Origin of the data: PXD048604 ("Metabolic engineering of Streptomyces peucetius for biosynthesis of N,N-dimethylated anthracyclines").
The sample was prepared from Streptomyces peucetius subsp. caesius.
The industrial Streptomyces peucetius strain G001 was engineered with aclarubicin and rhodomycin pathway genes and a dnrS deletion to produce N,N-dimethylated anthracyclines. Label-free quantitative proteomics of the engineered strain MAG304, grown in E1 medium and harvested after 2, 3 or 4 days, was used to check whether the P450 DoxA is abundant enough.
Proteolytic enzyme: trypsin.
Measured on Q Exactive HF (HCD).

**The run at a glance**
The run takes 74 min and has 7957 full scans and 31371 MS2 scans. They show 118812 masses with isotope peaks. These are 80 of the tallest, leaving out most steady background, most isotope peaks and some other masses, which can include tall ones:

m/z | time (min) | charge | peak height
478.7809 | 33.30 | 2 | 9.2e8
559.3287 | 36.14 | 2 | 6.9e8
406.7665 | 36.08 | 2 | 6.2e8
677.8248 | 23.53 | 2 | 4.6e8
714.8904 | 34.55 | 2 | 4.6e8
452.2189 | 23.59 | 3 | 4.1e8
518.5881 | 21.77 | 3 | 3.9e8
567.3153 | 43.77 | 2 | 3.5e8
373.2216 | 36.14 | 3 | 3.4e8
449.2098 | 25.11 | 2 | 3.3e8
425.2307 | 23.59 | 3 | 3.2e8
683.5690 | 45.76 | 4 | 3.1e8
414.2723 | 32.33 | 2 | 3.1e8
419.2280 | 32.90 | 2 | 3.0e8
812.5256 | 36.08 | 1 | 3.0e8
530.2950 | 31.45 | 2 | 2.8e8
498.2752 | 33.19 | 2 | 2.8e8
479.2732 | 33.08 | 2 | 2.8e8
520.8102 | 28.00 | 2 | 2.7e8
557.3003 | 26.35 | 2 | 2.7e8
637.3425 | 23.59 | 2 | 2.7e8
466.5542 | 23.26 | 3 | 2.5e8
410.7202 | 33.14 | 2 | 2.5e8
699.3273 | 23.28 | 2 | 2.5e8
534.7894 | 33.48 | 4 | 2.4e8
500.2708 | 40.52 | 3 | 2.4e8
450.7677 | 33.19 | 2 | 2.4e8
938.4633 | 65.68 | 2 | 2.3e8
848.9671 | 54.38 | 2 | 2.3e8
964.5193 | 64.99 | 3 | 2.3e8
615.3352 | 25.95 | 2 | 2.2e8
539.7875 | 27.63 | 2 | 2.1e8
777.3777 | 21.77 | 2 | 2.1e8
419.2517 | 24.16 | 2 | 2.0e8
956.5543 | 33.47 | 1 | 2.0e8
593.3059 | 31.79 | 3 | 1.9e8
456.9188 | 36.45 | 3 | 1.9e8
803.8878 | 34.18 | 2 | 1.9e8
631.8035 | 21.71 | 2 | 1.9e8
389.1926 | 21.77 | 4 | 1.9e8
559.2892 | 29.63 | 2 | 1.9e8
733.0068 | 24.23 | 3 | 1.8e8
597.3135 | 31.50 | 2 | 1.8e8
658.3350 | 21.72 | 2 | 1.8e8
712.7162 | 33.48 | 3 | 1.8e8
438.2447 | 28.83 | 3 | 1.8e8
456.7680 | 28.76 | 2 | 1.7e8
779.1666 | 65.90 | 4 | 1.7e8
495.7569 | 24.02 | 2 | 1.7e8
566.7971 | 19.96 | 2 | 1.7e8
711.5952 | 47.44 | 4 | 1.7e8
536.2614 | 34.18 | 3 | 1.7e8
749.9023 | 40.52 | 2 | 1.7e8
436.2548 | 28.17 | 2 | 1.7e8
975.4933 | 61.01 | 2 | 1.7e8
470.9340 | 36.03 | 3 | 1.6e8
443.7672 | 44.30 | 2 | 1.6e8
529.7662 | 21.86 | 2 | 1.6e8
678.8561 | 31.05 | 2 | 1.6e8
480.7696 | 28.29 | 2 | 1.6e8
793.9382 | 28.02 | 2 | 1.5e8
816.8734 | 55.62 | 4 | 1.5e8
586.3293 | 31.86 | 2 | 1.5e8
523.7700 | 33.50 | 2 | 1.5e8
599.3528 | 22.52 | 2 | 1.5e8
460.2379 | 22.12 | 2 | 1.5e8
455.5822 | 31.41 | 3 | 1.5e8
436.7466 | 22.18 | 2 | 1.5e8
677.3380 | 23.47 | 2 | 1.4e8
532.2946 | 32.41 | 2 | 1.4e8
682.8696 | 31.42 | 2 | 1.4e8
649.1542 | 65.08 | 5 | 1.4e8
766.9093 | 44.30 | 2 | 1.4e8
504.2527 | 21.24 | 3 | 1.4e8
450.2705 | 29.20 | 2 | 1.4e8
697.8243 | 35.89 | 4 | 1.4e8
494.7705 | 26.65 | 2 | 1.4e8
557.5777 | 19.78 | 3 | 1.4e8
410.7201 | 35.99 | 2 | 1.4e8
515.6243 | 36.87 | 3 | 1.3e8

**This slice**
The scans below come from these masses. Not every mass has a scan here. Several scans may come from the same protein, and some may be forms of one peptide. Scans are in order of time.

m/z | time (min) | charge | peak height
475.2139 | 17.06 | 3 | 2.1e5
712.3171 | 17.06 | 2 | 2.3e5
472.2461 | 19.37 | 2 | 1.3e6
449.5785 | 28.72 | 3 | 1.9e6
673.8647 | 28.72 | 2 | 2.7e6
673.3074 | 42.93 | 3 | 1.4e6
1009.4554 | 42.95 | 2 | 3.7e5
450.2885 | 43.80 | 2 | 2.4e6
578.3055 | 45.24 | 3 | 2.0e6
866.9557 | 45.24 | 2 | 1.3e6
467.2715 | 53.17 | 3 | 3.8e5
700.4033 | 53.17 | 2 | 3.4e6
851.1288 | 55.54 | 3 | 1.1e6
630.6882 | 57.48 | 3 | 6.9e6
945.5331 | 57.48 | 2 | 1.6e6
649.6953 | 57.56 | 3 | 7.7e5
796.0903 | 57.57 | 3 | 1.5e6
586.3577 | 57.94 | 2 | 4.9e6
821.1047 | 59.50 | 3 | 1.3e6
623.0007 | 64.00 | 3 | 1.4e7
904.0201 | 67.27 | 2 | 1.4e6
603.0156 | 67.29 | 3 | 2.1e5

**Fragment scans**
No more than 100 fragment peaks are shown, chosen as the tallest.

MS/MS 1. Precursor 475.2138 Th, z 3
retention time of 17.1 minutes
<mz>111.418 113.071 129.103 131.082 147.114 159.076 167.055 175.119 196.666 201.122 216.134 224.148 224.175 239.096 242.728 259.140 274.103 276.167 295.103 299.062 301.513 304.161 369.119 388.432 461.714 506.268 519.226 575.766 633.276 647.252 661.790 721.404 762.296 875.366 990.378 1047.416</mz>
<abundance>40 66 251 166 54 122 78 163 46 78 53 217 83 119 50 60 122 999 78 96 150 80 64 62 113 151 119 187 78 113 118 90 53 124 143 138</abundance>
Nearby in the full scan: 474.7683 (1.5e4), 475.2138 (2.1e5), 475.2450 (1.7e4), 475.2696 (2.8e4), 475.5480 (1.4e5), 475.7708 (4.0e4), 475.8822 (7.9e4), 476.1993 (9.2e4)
Possible sequences: {"TGDLDTC[+57.0215]RNDTR": "99%"}
What each peak is:
mz,ion
131.082,a2
159.076,b2
175.119,y1
259.140,y2-NH3
274.103,b3
276.167,y2
461.714,y7 2+
519.226,y8 2+
575.766,y9 2+
633.276,y10 2+
661.790,y11 2+

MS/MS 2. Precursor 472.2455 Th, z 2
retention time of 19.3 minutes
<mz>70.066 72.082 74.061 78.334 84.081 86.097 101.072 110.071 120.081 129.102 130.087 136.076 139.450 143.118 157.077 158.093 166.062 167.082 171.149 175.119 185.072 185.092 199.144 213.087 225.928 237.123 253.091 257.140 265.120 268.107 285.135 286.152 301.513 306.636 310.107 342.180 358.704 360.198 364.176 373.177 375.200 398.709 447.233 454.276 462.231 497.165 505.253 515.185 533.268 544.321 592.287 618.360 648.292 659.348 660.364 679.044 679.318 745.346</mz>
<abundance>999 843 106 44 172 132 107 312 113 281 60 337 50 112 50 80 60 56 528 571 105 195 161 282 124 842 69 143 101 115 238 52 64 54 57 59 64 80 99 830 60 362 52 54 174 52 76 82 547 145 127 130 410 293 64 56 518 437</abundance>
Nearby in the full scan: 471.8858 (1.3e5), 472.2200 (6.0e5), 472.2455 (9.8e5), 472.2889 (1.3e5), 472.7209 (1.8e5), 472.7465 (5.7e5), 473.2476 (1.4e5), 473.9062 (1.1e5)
Possible sequences: {"VVPDASAER": "99%"}
What each peak is:
mz,ion
70.066,immonium P
72.082,immonium V
158.093,y1-NH3
171.149,a2
175.119,y1
185.092,int. PD-CO
199.144,b2
213.087,int. PD
286.152,y2-H2O
364.176,y7-H2O 2+
373.177,y7 2+
375.200,y3
462.231,y4
533.268,y5
648.292,y6
745.346,y7

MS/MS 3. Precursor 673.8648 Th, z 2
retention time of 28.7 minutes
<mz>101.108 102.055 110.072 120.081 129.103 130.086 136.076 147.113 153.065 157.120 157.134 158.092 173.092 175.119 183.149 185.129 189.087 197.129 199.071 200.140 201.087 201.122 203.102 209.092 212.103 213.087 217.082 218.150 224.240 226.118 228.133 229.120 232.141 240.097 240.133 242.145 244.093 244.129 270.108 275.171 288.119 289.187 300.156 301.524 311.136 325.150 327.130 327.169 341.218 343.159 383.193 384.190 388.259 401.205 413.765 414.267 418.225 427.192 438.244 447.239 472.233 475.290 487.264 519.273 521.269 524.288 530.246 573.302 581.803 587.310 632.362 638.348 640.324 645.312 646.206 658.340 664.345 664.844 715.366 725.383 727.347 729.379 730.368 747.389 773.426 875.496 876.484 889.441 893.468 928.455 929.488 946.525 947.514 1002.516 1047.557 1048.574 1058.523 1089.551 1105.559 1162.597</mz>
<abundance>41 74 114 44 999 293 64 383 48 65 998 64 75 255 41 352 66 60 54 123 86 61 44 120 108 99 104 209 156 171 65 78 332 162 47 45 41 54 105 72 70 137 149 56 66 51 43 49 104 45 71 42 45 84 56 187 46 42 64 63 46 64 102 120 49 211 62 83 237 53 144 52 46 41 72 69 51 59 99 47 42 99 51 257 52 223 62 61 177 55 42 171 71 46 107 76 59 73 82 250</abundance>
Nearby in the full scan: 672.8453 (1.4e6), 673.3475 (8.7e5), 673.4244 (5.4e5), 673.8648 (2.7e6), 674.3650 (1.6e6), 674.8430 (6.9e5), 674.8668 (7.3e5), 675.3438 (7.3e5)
Possible sequences: {"AIDTAKDLTEAAK": "99%"}
What each peak is:
mz,ion
101.108,immonium K
102.055,immonium E
129.103,y1-H2O
130.086,y1-NH3
147.113,y1
157.134,a2
173.092,int. TA
185.129,b2
189.087,int. DT-CO
199.071,int. DT-H2O
200.140,y2-H2O
201.087,int. EA
201.122,y2-NH3
217.082,int. DT
218.150,y2
229.120,int. ID
244.129,int. KD
270.108,int. DTA-H2O
288.119,int. DTA
289.187,y3
300.156,b3
383.193,b4-H2O
401.205,b4
418.225,y4
438.244,y8 2+
472.233,b5
519.273,y5
521.269,b10-NH3 2+
524.288,y10 2+
581.803,y11 2+
632.362,y6
638.348,y12 2+
664.844,p-H2O 2+
715.366,b7
729.379,y7-H2O
730.368,y7-NH3
747.389,y7
875.496,y8
929.488,b9
946.525,y9
1047.557,y10
1058.523,b10
1162.597,y11

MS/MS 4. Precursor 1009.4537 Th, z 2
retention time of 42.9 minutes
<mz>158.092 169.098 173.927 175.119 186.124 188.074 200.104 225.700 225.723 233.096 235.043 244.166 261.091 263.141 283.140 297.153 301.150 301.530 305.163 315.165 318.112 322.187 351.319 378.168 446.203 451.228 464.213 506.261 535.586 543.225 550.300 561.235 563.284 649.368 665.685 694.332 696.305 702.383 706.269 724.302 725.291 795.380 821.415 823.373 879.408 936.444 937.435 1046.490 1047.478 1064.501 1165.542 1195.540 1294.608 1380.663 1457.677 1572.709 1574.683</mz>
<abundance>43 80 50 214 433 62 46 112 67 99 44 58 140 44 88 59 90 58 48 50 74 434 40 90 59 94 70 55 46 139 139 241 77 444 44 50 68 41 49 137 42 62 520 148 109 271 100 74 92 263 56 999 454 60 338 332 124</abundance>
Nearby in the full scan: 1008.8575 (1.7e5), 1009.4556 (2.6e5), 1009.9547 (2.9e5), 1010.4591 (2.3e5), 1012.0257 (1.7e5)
Possible sequences: {"MEGKDYVMQDGDVVEFR": "99%"}
What each peak is:
mz,ion
158.092,y1-NH3
175.119,y1
186.124,int. GK
233.096,a2
261.091,b2
263.141,int. YV
297.153,int. EGK-H2O
301.150,int. GKD
305.163,y2-NH3
315.165,int. EGK
318.112,b3
322.187,y2
378.168,int. DYV
446.203,b4
451.228,y3
464.213,int. GKDY
506.261,int. KDYV
543.225,b5-H2O
550.300,y4
561.235,b5
649.368,y5
696.305,a6
724.302,b6
821.415,y7
823.373,b7
879.408,y15 2+
936.444,y8
1046.490,y9-H2O
1047.478,y9-NH3
1064.501,y9
1195.540,y10
1294.608,y11
1457.677,y12
1572.709,y13

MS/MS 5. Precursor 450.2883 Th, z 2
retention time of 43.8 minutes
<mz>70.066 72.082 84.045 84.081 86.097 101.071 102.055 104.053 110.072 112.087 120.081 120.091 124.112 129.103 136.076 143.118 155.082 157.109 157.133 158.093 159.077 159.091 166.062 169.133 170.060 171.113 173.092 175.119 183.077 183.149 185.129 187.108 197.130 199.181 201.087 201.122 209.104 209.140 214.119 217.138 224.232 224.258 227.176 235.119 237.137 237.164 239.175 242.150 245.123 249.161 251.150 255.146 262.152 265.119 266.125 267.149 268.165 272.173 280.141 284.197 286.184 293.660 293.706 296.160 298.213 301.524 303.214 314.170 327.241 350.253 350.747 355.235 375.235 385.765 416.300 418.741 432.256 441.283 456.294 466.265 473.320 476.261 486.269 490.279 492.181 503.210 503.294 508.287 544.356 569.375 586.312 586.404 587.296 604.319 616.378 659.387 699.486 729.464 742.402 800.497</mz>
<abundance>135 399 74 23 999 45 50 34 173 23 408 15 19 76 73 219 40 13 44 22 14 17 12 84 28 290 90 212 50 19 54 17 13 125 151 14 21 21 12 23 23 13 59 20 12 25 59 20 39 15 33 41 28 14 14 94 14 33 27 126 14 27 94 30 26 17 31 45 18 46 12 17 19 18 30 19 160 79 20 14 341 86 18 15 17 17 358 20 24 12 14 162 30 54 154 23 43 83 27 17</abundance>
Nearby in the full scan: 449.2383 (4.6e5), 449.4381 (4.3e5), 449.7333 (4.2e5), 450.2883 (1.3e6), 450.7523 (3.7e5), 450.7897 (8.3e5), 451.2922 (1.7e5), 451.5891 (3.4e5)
Possible sequences: {"VALLAGISR": "99%"}
What each peak is:
mz,ion
72.082,immonium V
86.097,immonium L/I
112.087,immonium R-NH3
143.118,a2
157.109,y1-H2O
157.133,int. AL-CO
158.093,y1-NH3
171.113,b2
175.119,y1
185.129,int. AL
199.181,int. LL-CO
201.122,int. IS
227.176,int. LL
242.150,int. LAG
245.123,y2-NH3
262.152,y2
284.197,b3
298.213,int. ALL
355.235,int. LLAG
375.235,y3
432.256,y4
441.283,p-H2O 2+
486.269,y5-NH3
503.294,y5
616.378,y6
729.464,y7
800.497,y8

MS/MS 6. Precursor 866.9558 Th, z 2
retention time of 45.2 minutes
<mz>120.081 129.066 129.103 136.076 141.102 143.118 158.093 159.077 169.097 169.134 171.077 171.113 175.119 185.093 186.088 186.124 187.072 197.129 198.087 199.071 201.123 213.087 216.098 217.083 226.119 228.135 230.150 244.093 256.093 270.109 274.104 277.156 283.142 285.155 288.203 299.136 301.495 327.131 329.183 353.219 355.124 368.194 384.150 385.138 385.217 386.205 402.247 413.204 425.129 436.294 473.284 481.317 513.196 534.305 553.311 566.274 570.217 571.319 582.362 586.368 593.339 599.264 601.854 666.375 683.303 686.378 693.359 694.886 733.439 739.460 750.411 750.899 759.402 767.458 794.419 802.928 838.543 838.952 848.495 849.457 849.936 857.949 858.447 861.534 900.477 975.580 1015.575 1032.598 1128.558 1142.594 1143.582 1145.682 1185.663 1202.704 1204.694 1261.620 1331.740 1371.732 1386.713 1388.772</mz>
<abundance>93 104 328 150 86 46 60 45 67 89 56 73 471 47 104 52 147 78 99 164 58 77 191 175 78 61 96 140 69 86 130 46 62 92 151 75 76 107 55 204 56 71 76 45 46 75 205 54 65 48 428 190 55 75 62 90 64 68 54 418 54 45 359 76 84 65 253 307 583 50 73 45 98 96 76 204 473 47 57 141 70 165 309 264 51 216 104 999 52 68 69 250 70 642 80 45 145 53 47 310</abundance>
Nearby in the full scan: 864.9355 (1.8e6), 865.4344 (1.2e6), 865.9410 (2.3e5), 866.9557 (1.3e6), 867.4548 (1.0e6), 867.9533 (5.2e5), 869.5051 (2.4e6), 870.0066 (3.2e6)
Possible sequences: {"GASEGEGLGNKFLANIR": "99%"}
What each peak is:
mz,ion
120.081,immonium F
129.066,b2
143.118,int. GL-CO
158.093,y1-NH3
159.077,int. AS
171.113,int. GL
175.119,y1
186.088,int. AN
187.072,int. EG
198.087,b3-H2O
199.071,int. SE-H2O
216.098,b3
217.083,int. SE
228.135,int. NI
244.093,int. GEG
256.093,int. SEG-H2O
274.104,int. SEG
285.155,int. LGN
288.203,y2
327.131,b4-H2O
384.150,b5-H2O
385.217,y3-NH3
402.247,y3
473.284,y4
513.196,b6-H2O
570.217,b7-H2O
586.368,y5
593.339,y11-NH3 2+
601.854,y11 2+
666.375,y12 2+
683.303,b8-H2O
686.378,y13-NH3 2+
694.886,y13 2+
733.439,y6
750.411,y14-H2O 2+
750.899,y14-NH3 2+
759.402,y14 2+
794.419,y15-NH3 2+
802.928,y15 2+
857.949,p-H2O 2+
858.447,p-NH3 2+
861.534,y7
975.580,y8
1015.575,y9-NH3
1032.598,y9
1145.682,y10
1202.704,y11
1331.740,y12
1371.732,y13-NH3
1388.772,y13

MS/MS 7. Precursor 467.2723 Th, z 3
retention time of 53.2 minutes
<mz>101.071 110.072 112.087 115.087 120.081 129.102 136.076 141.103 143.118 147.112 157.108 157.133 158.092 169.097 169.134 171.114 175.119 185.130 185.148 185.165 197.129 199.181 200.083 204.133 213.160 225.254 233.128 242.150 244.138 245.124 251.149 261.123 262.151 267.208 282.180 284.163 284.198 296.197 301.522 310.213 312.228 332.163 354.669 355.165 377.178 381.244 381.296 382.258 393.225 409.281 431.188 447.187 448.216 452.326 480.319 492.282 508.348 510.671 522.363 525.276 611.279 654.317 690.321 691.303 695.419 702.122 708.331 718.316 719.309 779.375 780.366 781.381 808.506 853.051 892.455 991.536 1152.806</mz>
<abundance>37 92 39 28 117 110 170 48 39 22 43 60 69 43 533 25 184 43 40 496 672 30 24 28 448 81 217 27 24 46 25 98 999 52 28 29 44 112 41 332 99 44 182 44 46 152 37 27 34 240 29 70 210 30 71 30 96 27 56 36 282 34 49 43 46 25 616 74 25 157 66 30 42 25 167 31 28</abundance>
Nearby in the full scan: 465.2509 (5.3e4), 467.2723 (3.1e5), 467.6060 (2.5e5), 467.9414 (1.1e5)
Possible sequences: {"VLVPVIAPYADSR": "99%"}
What each peak is:
mz,ion
112.087,immonium R-NH3
136.076,immonium Y
141.103,int. AP-CO
157.108,y1-H2O
157.133,int. IA-CO
158.092,y1-NH3
169.097,int. AP
169.134,int. VP-CO
175.119,y1
185.130,int. IA
185.165,a2
197.129,int. VP
213.160,b2
233.128,int. PY-CO
244.138,y2-H2O
245.124,y2-NH3
261.123,int. PY
262.151,y2
282.180,int. IAP
284.198,int. VIA
296.197,int. VPV
310.213,int. LVP
312.228,b3
332.163,int. APY
354.669,y6 2+
377.178,y3
409.281,b4
431.188,y4-NH3
447.187,int. PYAD
448.216,y4
508.348,b5
611.279,y5
690.321,y6-H2O
691.303,y6-NH3
708.331,y6
779.375,y7
892.455,y8

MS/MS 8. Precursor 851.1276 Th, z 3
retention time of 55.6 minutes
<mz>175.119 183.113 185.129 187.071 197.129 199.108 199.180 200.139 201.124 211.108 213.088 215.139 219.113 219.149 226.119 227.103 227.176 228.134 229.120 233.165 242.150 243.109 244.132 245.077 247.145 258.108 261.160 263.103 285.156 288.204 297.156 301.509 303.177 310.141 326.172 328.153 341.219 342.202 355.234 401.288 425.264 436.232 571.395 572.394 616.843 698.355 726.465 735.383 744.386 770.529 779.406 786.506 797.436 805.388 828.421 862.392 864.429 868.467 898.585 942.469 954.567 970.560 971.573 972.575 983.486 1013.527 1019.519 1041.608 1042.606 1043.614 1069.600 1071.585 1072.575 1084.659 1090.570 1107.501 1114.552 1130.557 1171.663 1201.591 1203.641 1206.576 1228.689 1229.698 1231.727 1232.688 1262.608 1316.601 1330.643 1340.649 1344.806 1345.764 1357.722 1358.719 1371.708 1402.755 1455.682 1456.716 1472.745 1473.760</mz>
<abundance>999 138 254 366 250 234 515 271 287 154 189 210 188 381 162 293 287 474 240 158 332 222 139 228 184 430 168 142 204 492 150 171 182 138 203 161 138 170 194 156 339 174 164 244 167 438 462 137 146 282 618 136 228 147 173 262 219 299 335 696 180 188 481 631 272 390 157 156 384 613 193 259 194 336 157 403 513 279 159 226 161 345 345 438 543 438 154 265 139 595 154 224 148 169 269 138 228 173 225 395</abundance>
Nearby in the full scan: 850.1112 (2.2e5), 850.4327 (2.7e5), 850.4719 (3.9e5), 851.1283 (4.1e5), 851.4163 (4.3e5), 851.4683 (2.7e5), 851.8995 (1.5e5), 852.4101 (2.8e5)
Possible sequences: {"GAVHALDAEADGVIFADGAGVVVLKR picked at isotope +1": "90%"}
What each peak is:
mz,ion
175.119,y1
200.139,a3
228.134,b3
436.232,b5
735.383,b8
770.529,y7
864.429,b9
898.585,y9
1084.659,y11
1107.501,b12
1206.576,b13
1231.727,y12
1344.806,y13

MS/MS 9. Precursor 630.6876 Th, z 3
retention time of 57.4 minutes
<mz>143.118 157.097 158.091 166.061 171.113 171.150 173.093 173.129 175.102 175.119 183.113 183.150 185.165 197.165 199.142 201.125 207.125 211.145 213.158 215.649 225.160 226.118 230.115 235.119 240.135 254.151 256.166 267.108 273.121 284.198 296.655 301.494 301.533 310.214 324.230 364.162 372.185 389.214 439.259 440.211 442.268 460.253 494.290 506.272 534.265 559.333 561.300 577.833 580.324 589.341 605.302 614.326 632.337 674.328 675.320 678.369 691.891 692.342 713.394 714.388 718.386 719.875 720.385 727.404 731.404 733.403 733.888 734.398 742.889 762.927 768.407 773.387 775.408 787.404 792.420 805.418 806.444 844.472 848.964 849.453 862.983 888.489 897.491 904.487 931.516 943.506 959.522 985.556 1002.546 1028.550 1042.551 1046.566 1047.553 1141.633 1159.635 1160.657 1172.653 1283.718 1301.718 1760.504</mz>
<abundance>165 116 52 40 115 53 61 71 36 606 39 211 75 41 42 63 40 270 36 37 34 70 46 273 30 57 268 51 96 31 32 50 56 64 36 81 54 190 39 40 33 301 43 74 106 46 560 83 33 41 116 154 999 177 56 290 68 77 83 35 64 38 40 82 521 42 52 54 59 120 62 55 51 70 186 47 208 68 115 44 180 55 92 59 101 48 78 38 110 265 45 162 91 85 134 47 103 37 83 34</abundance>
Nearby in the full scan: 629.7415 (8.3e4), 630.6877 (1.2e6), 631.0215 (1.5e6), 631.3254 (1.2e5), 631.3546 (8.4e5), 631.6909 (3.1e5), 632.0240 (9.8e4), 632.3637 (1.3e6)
Possible sequences: {"GVVVPHEGIASLVATAVDR": "99%"}
What each peak is:
mz,ion
143.118,int. GI-CO
157.097,b2
158.091,y1-NH3
171.113,int. GI
171.150,int. VV-CO
173.093,int. AT
173.129,int. SL-CO
175.119,y1
183.113,int. SL-H2O
185.165,int. LV-CO
199.142,int. VV
201.125,int. SL
207.125,int. PH-CO
213.158,int. LV
235.119,int. PH
256.166,b3
267.108,int. HE
273.121,y2-NH3
284.198,int. LVA
364.162,int. PHE
372.185,y3-NH3
389.214,y3
460.253,y4
534.265,int. PHEGI
561.300,y5
577.833,y12-H2O 2+
580.324,b12 2+
589.341,b6
605.302,int. PHEGIA
614.326,y6-H2O
632.337,y6
713.394,y7-H2O
714.388,y7-NH3
718.386,b7
719.875,y14 2+
731.404,y7
768.407,y15 2+
775.408,b8
849.453,b18-H2O 2+
888.489,b9
931.516,y9
959.522,b10
1002.546,y10
1028.550,b11-H2O
1046.566,b11
1141.633,b12-H2O
1159.635,b12
1172.653,y12
1283.718,y13-H2O
1301.718,y13

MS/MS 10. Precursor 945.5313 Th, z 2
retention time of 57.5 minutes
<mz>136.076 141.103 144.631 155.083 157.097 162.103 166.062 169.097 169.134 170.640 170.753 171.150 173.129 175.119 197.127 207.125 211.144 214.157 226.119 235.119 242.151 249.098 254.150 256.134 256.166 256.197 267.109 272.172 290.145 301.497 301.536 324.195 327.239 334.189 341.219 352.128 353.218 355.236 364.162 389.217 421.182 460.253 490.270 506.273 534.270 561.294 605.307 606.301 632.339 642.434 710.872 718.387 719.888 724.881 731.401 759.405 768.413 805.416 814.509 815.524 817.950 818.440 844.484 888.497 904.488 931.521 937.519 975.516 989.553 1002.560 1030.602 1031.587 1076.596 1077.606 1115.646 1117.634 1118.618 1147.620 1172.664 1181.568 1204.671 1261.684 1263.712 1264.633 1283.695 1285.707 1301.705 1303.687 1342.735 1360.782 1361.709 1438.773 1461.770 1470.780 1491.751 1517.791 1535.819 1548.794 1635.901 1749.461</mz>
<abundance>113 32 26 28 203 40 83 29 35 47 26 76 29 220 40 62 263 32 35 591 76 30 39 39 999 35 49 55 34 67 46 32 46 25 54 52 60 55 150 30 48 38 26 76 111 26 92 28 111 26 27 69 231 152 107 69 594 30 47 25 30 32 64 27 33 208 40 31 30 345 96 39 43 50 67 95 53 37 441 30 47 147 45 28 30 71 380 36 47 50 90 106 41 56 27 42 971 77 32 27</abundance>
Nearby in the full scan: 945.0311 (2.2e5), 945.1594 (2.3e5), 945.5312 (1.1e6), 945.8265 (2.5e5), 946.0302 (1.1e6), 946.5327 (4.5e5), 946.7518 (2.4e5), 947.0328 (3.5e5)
Same neutral mass as scan 9, at another charge and at about the same time. Shared peaks include that scan's y6, y7, y9, y10, y12, y13, y14 2+ and y15 2+.
Possible sequences: {"GVVVPHEGIASLVATAVDR": "99%"}
What each peak is:
mz,ion
157.097,b2
169.134,int. VP-CO
175.119,y1
197.127,int. VP
207.125,int. PH-CO
235.119,int. PH
242.151,int. GIA
249.098,int. HE-H2O
256.166,b3
267.109,int. HE
290.145,y2
327.239,a4
334.189,int. VPH
355.236,b4
364.162,int. PHE
389.217,y3
421.182,int. PHEG
460.253,y4
534.270,int. PHEGI
561.294,y5
605.307,int. PHEGIA
632.339,y6
710.872,y14-H2O 2+
718.387,b7
719.888,y14 2+
731.401,y7
759.405,y15-H2O 2+
768.413,y15 2+
817.950,y16 2+
844.484,y8
888.497,b9
931.521,y9
1002.560,y10
1115.646,y11
1172.664,y12
1283.695,y13-H2O
1301.705,y13
1438.773,y14
1517.791,y15-H2O
1535.819,y15

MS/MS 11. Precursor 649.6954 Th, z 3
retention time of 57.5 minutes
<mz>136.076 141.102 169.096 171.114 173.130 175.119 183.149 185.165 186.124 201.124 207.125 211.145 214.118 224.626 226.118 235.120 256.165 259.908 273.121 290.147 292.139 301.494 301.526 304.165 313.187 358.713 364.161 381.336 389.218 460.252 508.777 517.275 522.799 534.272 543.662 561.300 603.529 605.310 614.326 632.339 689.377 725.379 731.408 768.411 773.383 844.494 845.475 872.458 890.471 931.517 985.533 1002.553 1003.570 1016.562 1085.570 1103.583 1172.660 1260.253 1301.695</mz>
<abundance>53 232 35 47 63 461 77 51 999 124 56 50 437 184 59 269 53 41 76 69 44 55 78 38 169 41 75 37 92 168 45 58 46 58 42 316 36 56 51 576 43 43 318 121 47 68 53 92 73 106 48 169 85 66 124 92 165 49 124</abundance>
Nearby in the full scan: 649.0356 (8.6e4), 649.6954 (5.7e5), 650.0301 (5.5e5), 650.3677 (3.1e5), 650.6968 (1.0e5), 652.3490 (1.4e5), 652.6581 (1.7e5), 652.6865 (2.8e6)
Against scan 10, the neutral mass is about 57.02 Da heavier. The peaks in common include that scan's y6, y7, y8, y9, y10, y12, y13 and y15 2+. Moved by the same mass: scan 10's b2 to 214.118, b3 to 313.187.
Possible sequences: {"[+57.0215]-GVVVPHEGIASLVATAVDR": "70%"}
What each peak is:
mz,ion
171.114,int. GI
173.130,int. SL-CO
175.119,y1
186.124,a2
201.124,int. SL
207.125,int. PH-CO
214.118,b2
235.120,int. PH
273.121,y2-NH3
290.147,y2
313.187,b3
364.161,int. PHE
389.218,y3
460.252,y4
508.777,b10 2+
561.300,y5
614.326,y6-H2O
632.339,y6
731.408,y7
768.411,y15 2+
844.494,y8
931.517,y9
985.533,y10-NH3
1002.553,y10
1016.562,b10
1085.570,b11-H2O
1103.583,b11
1172.660,y12
1301.695,y13

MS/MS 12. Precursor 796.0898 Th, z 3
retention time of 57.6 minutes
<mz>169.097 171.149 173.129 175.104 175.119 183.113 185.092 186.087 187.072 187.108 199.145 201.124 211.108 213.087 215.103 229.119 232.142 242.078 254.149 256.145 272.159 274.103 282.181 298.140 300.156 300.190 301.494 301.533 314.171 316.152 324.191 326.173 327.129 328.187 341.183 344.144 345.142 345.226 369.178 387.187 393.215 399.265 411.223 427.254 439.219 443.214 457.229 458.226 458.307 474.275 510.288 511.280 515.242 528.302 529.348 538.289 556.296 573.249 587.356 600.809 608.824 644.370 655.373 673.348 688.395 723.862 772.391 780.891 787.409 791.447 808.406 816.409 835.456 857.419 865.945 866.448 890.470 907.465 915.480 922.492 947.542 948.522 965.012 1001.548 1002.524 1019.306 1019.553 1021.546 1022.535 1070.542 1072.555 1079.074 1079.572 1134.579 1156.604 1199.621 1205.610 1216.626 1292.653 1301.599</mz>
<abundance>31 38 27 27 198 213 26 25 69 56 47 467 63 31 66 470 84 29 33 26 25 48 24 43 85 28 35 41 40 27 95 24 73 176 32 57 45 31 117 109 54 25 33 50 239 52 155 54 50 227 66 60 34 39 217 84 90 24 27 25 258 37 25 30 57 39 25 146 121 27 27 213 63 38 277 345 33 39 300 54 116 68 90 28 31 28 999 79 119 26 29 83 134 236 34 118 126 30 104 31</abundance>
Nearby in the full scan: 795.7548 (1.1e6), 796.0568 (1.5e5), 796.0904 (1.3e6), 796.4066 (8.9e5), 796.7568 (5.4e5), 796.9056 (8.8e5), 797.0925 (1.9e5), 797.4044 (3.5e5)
Possible sequences: {"EVLDVVVANTEPGDFRDQLLR picked at isotope +1": "99%"}
What each peak is:
mz,ion
171.149,int. VV-CO
175.119,y1
186.087,int. AN
187.108,int. DV-CO
199.145,int. VV
201.124,a2
211.108,b2-H2O
215.103,int. DV
229.119,b2
314.171,int. DVV
324.191,b3-H2O
327.129,int. NTE-H2O
328.187,int. VLD
345.142,int. NTE
427.254,int. VLDV
439.219,b4-H2O
457.229,b4
474.275,y7 2+
528.302,a5
529.348,y4
538.289,b5-H2O
556.296,b5
608.824,y10 2+
644.370,y5
655.373,b6
673.348,y11 2+
723.862,y12 2+
780.891,y13 2+
816.409,y14 2+
865.945,y15 2+
866.448,y15 2+ isotope
915.480,y16 2+
922.492,b9-NH3
947.542,y7
965.012,y17 2+
1022.535,y18 2+
1079.074,y19 2+
1079.572,y19 2+ isotope
1199.621,y10-NH3

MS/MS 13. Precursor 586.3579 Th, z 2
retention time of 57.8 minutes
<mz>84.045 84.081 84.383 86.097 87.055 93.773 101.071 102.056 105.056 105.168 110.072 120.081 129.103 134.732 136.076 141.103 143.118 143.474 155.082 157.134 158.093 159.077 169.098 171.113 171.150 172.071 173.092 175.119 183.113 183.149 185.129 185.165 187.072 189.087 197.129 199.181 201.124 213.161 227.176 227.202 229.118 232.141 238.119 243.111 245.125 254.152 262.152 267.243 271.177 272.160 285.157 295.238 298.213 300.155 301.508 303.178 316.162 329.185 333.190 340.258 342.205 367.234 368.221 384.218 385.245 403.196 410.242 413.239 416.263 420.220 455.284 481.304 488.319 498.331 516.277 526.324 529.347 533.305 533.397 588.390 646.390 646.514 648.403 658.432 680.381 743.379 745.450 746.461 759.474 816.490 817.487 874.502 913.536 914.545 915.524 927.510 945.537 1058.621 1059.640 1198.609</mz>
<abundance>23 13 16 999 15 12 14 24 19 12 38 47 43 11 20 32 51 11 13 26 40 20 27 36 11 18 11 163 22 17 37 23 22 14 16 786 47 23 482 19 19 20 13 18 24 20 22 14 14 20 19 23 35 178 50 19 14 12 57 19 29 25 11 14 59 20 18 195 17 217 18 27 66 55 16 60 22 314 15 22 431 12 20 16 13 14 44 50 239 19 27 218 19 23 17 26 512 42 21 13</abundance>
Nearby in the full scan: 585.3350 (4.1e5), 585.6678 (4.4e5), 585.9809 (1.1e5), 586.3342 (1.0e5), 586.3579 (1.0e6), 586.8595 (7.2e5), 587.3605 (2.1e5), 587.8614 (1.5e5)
Possible sequences: {"LLADILISASR": "99%"}
What each peak is:
mz,ion
86.097,immonium L/I
157.134,int. LA-CO
158.093,y1-NH3
159.077,int. SA
175.119,y1
183.113,int. IS-H2O
185.129,int. LA
187.072,int. AD
199.181,a2
201.124,int. IS
227.176,b2
229.118,int. DI
245.125,y2-NH3
254.152,int. ISA-H2O
262.152,y2
272.160,int. ISA
298.213,b3
300.155,int. LAD
316.162,y3-NH3
333.190,y3
340.258,int. ILI
342.205,int. DIL
385.245,a4
403.196,y4-NH3
413.239,b4
420.220,y4
455.284,int. DILI
498.331,a5
516.277,y5-NH3
526.324,b5
533.305,y5
646.390,y6
759.474,y7
874.502,y8
945.537,y9
1058.621,y10

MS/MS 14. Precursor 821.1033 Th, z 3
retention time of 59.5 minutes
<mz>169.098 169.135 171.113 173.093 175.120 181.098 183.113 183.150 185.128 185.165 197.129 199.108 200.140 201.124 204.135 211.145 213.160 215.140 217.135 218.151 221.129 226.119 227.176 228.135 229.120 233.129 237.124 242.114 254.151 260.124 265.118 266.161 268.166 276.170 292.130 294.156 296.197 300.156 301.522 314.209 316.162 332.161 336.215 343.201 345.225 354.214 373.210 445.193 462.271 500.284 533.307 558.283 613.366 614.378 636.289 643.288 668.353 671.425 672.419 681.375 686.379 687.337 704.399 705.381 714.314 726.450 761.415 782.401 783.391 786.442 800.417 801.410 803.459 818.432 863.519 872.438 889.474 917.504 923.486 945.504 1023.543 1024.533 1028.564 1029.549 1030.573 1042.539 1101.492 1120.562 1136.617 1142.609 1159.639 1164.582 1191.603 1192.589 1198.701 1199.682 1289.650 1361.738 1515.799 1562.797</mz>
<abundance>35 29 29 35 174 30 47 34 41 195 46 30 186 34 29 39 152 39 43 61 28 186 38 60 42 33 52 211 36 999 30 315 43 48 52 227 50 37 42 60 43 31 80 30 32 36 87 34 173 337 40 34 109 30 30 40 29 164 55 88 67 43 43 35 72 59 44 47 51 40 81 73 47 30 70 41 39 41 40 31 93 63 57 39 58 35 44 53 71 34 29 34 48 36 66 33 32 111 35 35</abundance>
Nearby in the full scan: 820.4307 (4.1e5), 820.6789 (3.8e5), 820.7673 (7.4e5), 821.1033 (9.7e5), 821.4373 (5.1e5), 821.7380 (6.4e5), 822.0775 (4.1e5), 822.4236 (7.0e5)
Possible sequences: {"VLTFKDVNIEELNKSDLELPGS picked at isotope +1": "99%"}
What each peak is:
mz,ion
185.165,a2
213.160,b2
242.114,y3-H2O
260.124,y3
268.166,int. LPG
296.197,b3-H2O
314.209,b3
343.201,int. KDV
373.210,y4
445.193,int. SDLE
686.379,b6-H2O
704.399,b6
786.442,b7-NH3
803.459,b7
917.504,b8
923.486,b16 2+
945.504,y9
1142.609,b10-NH3
1159.639,b10
1515.799,b13

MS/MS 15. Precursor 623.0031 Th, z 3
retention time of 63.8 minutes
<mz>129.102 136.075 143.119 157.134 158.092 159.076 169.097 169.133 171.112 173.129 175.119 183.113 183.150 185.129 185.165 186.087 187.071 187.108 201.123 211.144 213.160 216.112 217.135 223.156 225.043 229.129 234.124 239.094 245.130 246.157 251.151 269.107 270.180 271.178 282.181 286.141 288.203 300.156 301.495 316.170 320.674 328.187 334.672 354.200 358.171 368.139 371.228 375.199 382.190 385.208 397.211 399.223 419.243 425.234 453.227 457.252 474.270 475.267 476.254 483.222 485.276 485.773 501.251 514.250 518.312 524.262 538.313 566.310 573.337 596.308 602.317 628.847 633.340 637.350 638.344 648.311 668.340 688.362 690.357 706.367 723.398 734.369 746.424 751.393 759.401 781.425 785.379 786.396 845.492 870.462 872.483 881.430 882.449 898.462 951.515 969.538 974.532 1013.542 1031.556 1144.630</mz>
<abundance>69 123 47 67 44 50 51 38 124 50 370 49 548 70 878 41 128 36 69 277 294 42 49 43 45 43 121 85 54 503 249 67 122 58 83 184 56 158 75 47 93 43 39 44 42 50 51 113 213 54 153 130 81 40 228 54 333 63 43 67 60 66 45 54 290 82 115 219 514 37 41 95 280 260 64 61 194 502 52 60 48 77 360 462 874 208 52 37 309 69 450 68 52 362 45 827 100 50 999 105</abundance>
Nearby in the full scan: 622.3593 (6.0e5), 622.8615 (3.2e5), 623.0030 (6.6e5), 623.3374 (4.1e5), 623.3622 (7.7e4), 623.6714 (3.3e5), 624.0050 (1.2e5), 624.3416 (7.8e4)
Possible sequences: {"LHMALANFPLADVVEAR": "99%"}
What each peak is:
mz,ion
157.134,int. AL-CO
158.092,y1-NH3
159.076,int. AD-CO
175.119,y1
183.150,int. PL-CO
185.129,int. AL
186.087,int. AN
187.071,int. AD
211.144,int. PL
217.135,int. FP-CO
223.156,a2
229.129,y2-NH3
245.130,int. FP
246.157,y2
251.151,b2
269.107,int. HM
282.181,int. PLA
286.141,int. ADV
300.156,int. LAD
316.170,int. MAL
328.187,int. VVE
354.200,a3
358.171,y3-NH3
375.199,y3
382.190,b3
385.208,int. ADVV
397.211,int. PLAD
425.234,a4
453.227,b4
474.270,y4
485.276,y9 2+
485.773,y9 2+ isotope
566.310,b5
573.337,y5
637.350,b6
688.362,y6
723.398,a7
734.369,b7-NH3
751.393,b7
759.401,y7
870.462,a8
872.483,y8
881.430,b8-NH3
898.462,b8
969.538,y9
Another precursor seems to contribute: VLGEVLDVMLR, charge 2, m/z 622.36; its peaks: b2 213.160, b3 270.180, y2 288.203, b4 399.223, y3 419.243, y4 518.312, y5 633.340, y6 746.424, y7 845.492, y8 974.532, y9 1031.556

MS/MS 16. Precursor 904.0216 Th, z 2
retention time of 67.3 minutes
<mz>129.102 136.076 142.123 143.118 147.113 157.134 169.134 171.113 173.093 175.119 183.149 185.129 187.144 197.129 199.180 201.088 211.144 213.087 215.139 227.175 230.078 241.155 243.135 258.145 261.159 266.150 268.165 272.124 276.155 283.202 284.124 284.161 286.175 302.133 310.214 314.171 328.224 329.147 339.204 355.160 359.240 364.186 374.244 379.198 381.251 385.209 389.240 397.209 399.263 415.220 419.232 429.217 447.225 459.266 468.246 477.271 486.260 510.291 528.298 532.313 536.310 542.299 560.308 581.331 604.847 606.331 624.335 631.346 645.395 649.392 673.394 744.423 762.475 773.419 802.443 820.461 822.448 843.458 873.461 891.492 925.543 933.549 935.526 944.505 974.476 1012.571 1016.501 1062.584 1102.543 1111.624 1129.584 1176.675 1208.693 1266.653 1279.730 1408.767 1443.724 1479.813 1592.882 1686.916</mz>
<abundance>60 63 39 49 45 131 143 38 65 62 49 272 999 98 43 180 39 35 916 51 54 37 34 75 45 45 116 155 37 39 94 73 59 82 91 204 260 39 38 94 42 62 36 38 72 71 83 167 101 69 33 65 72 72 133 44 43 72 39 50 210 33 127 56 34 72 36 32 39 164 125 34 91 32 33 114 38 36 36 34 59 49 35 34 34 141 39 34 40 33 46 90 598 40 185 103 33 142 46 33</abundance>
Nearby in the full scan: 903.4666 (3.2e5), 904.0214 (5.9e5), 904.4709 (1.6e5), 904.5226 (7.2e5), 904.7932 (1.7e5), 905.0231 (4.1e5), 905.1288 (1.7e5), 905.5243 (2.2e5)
Possible sequences: {"TVVPQAPVSYLLFLEK picked at isotope +3": "85%", "TVVPQ[+0.9840]APVSYLLFLEK picked at isotope +2": "10%"}
The extra dalton could be deamidation or an isotope peak.
What each peak is, assuming the first:
mz,ion
129.102,y1-H2O
136.076,immonium Y
147.113,y1
258.145,y2-H2O
276.155,y2
389.240,y3
536.310,y4
604.847,y10 2+
649.392,y5
762.475,y6
925.543,y7
1012.571,y8
1208.693,y10
1279.730,y11

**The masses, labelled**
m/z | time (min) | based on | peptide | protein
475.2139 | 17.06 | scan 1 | TGDLDTC[+57.0215]RNDTR | -
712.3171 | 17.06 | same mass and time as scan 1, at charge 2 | TGDLDTC[+57.0215]RNDTR | -
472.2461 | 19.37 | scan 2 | VVPDASAER | -
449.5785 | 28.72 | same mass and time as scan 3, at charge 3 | AIDTAKDLTEAAK | Nucleotidyltransferase family protein (A0ABY6I9R4)
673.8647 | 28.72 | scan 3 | AIDTAKDLTEAAK | Nucleotidyltransferase family protein (A0ABY6I9R4)
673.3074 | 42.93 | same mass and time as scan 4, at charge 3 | MEGKDYVMQDGDVVEFR | ychF
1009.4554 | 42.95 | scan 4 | MEGKDYVMQDGDVVEFR | ychF
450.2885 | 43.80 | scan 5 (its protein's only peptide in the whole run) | VALLAGISR | Uncharacterized protein (A0ABY6IBX6) (rests on one peptide)
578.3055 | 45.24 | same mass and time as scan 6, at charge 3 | GASEGEGLGNKFLANIR | ychF
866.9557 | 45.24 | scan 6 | GASEGEGLGNKFLANIR | ychF
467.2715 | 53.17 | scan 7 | VLVPVIAPYADSR | cysC
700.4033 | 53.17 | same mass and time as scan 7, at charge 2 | VLVPVIAPYADSR | cysC
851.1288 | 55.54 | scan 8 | GAVHALDAEADGVIFADGAGVVVLKR picked at isotope +1 | -
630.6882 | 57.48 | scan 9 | GVVVPHEGIASLVATAVDR | -
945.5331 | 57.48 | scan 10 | GVVVPHEGIASLVATAVDR | -
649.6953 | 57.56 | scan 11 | [+57.0215]-GVVVPHEGIASLVATAVDR (uncertain) | -
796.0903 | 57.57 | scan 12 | EVLDVVVANTEPGDFRDQLLR picked at isotope +1 | -
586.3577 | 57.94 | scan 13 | LLADILISASR | -
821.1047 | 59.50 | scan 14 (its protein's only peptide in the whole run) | VLTFKDVNIEELNKSDLELPGS picked at isotope +1 | DUF2469 domain-containing protein (A0ABY6IFJ3) (rests on one peptide)
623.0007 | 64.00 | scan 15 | LHMALANFPLADVVEAR | -
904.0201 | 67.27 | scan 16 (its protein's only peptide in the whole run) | TVVPQAPVSYLLFLEK picked at isotope +3 | Uncharacterized protein (A0ABY6IBX6) (rests on one peptide)
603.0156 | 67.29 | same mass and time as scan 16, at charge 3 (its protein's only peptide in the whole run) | TVVPQAPVSYLLFLEK picked at isotope +3 | Uncharacterized protein (A0ABY6IBX6) (rests on one peptide)

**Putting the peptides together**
- Scans 4 and 6: 2 peptides of Ribosome-binding ATPase YchF (ychF, A0ABY6IBD2). These scans cover residues 79-95 and 343-359 of its 362 residues.
- Scans 5 and 16: 2 peptides of Uncharacterized protein (OGH68_24900, A0ABY6IBX6). These scans cover residues 32-40 and 101-116 of its 243 residues.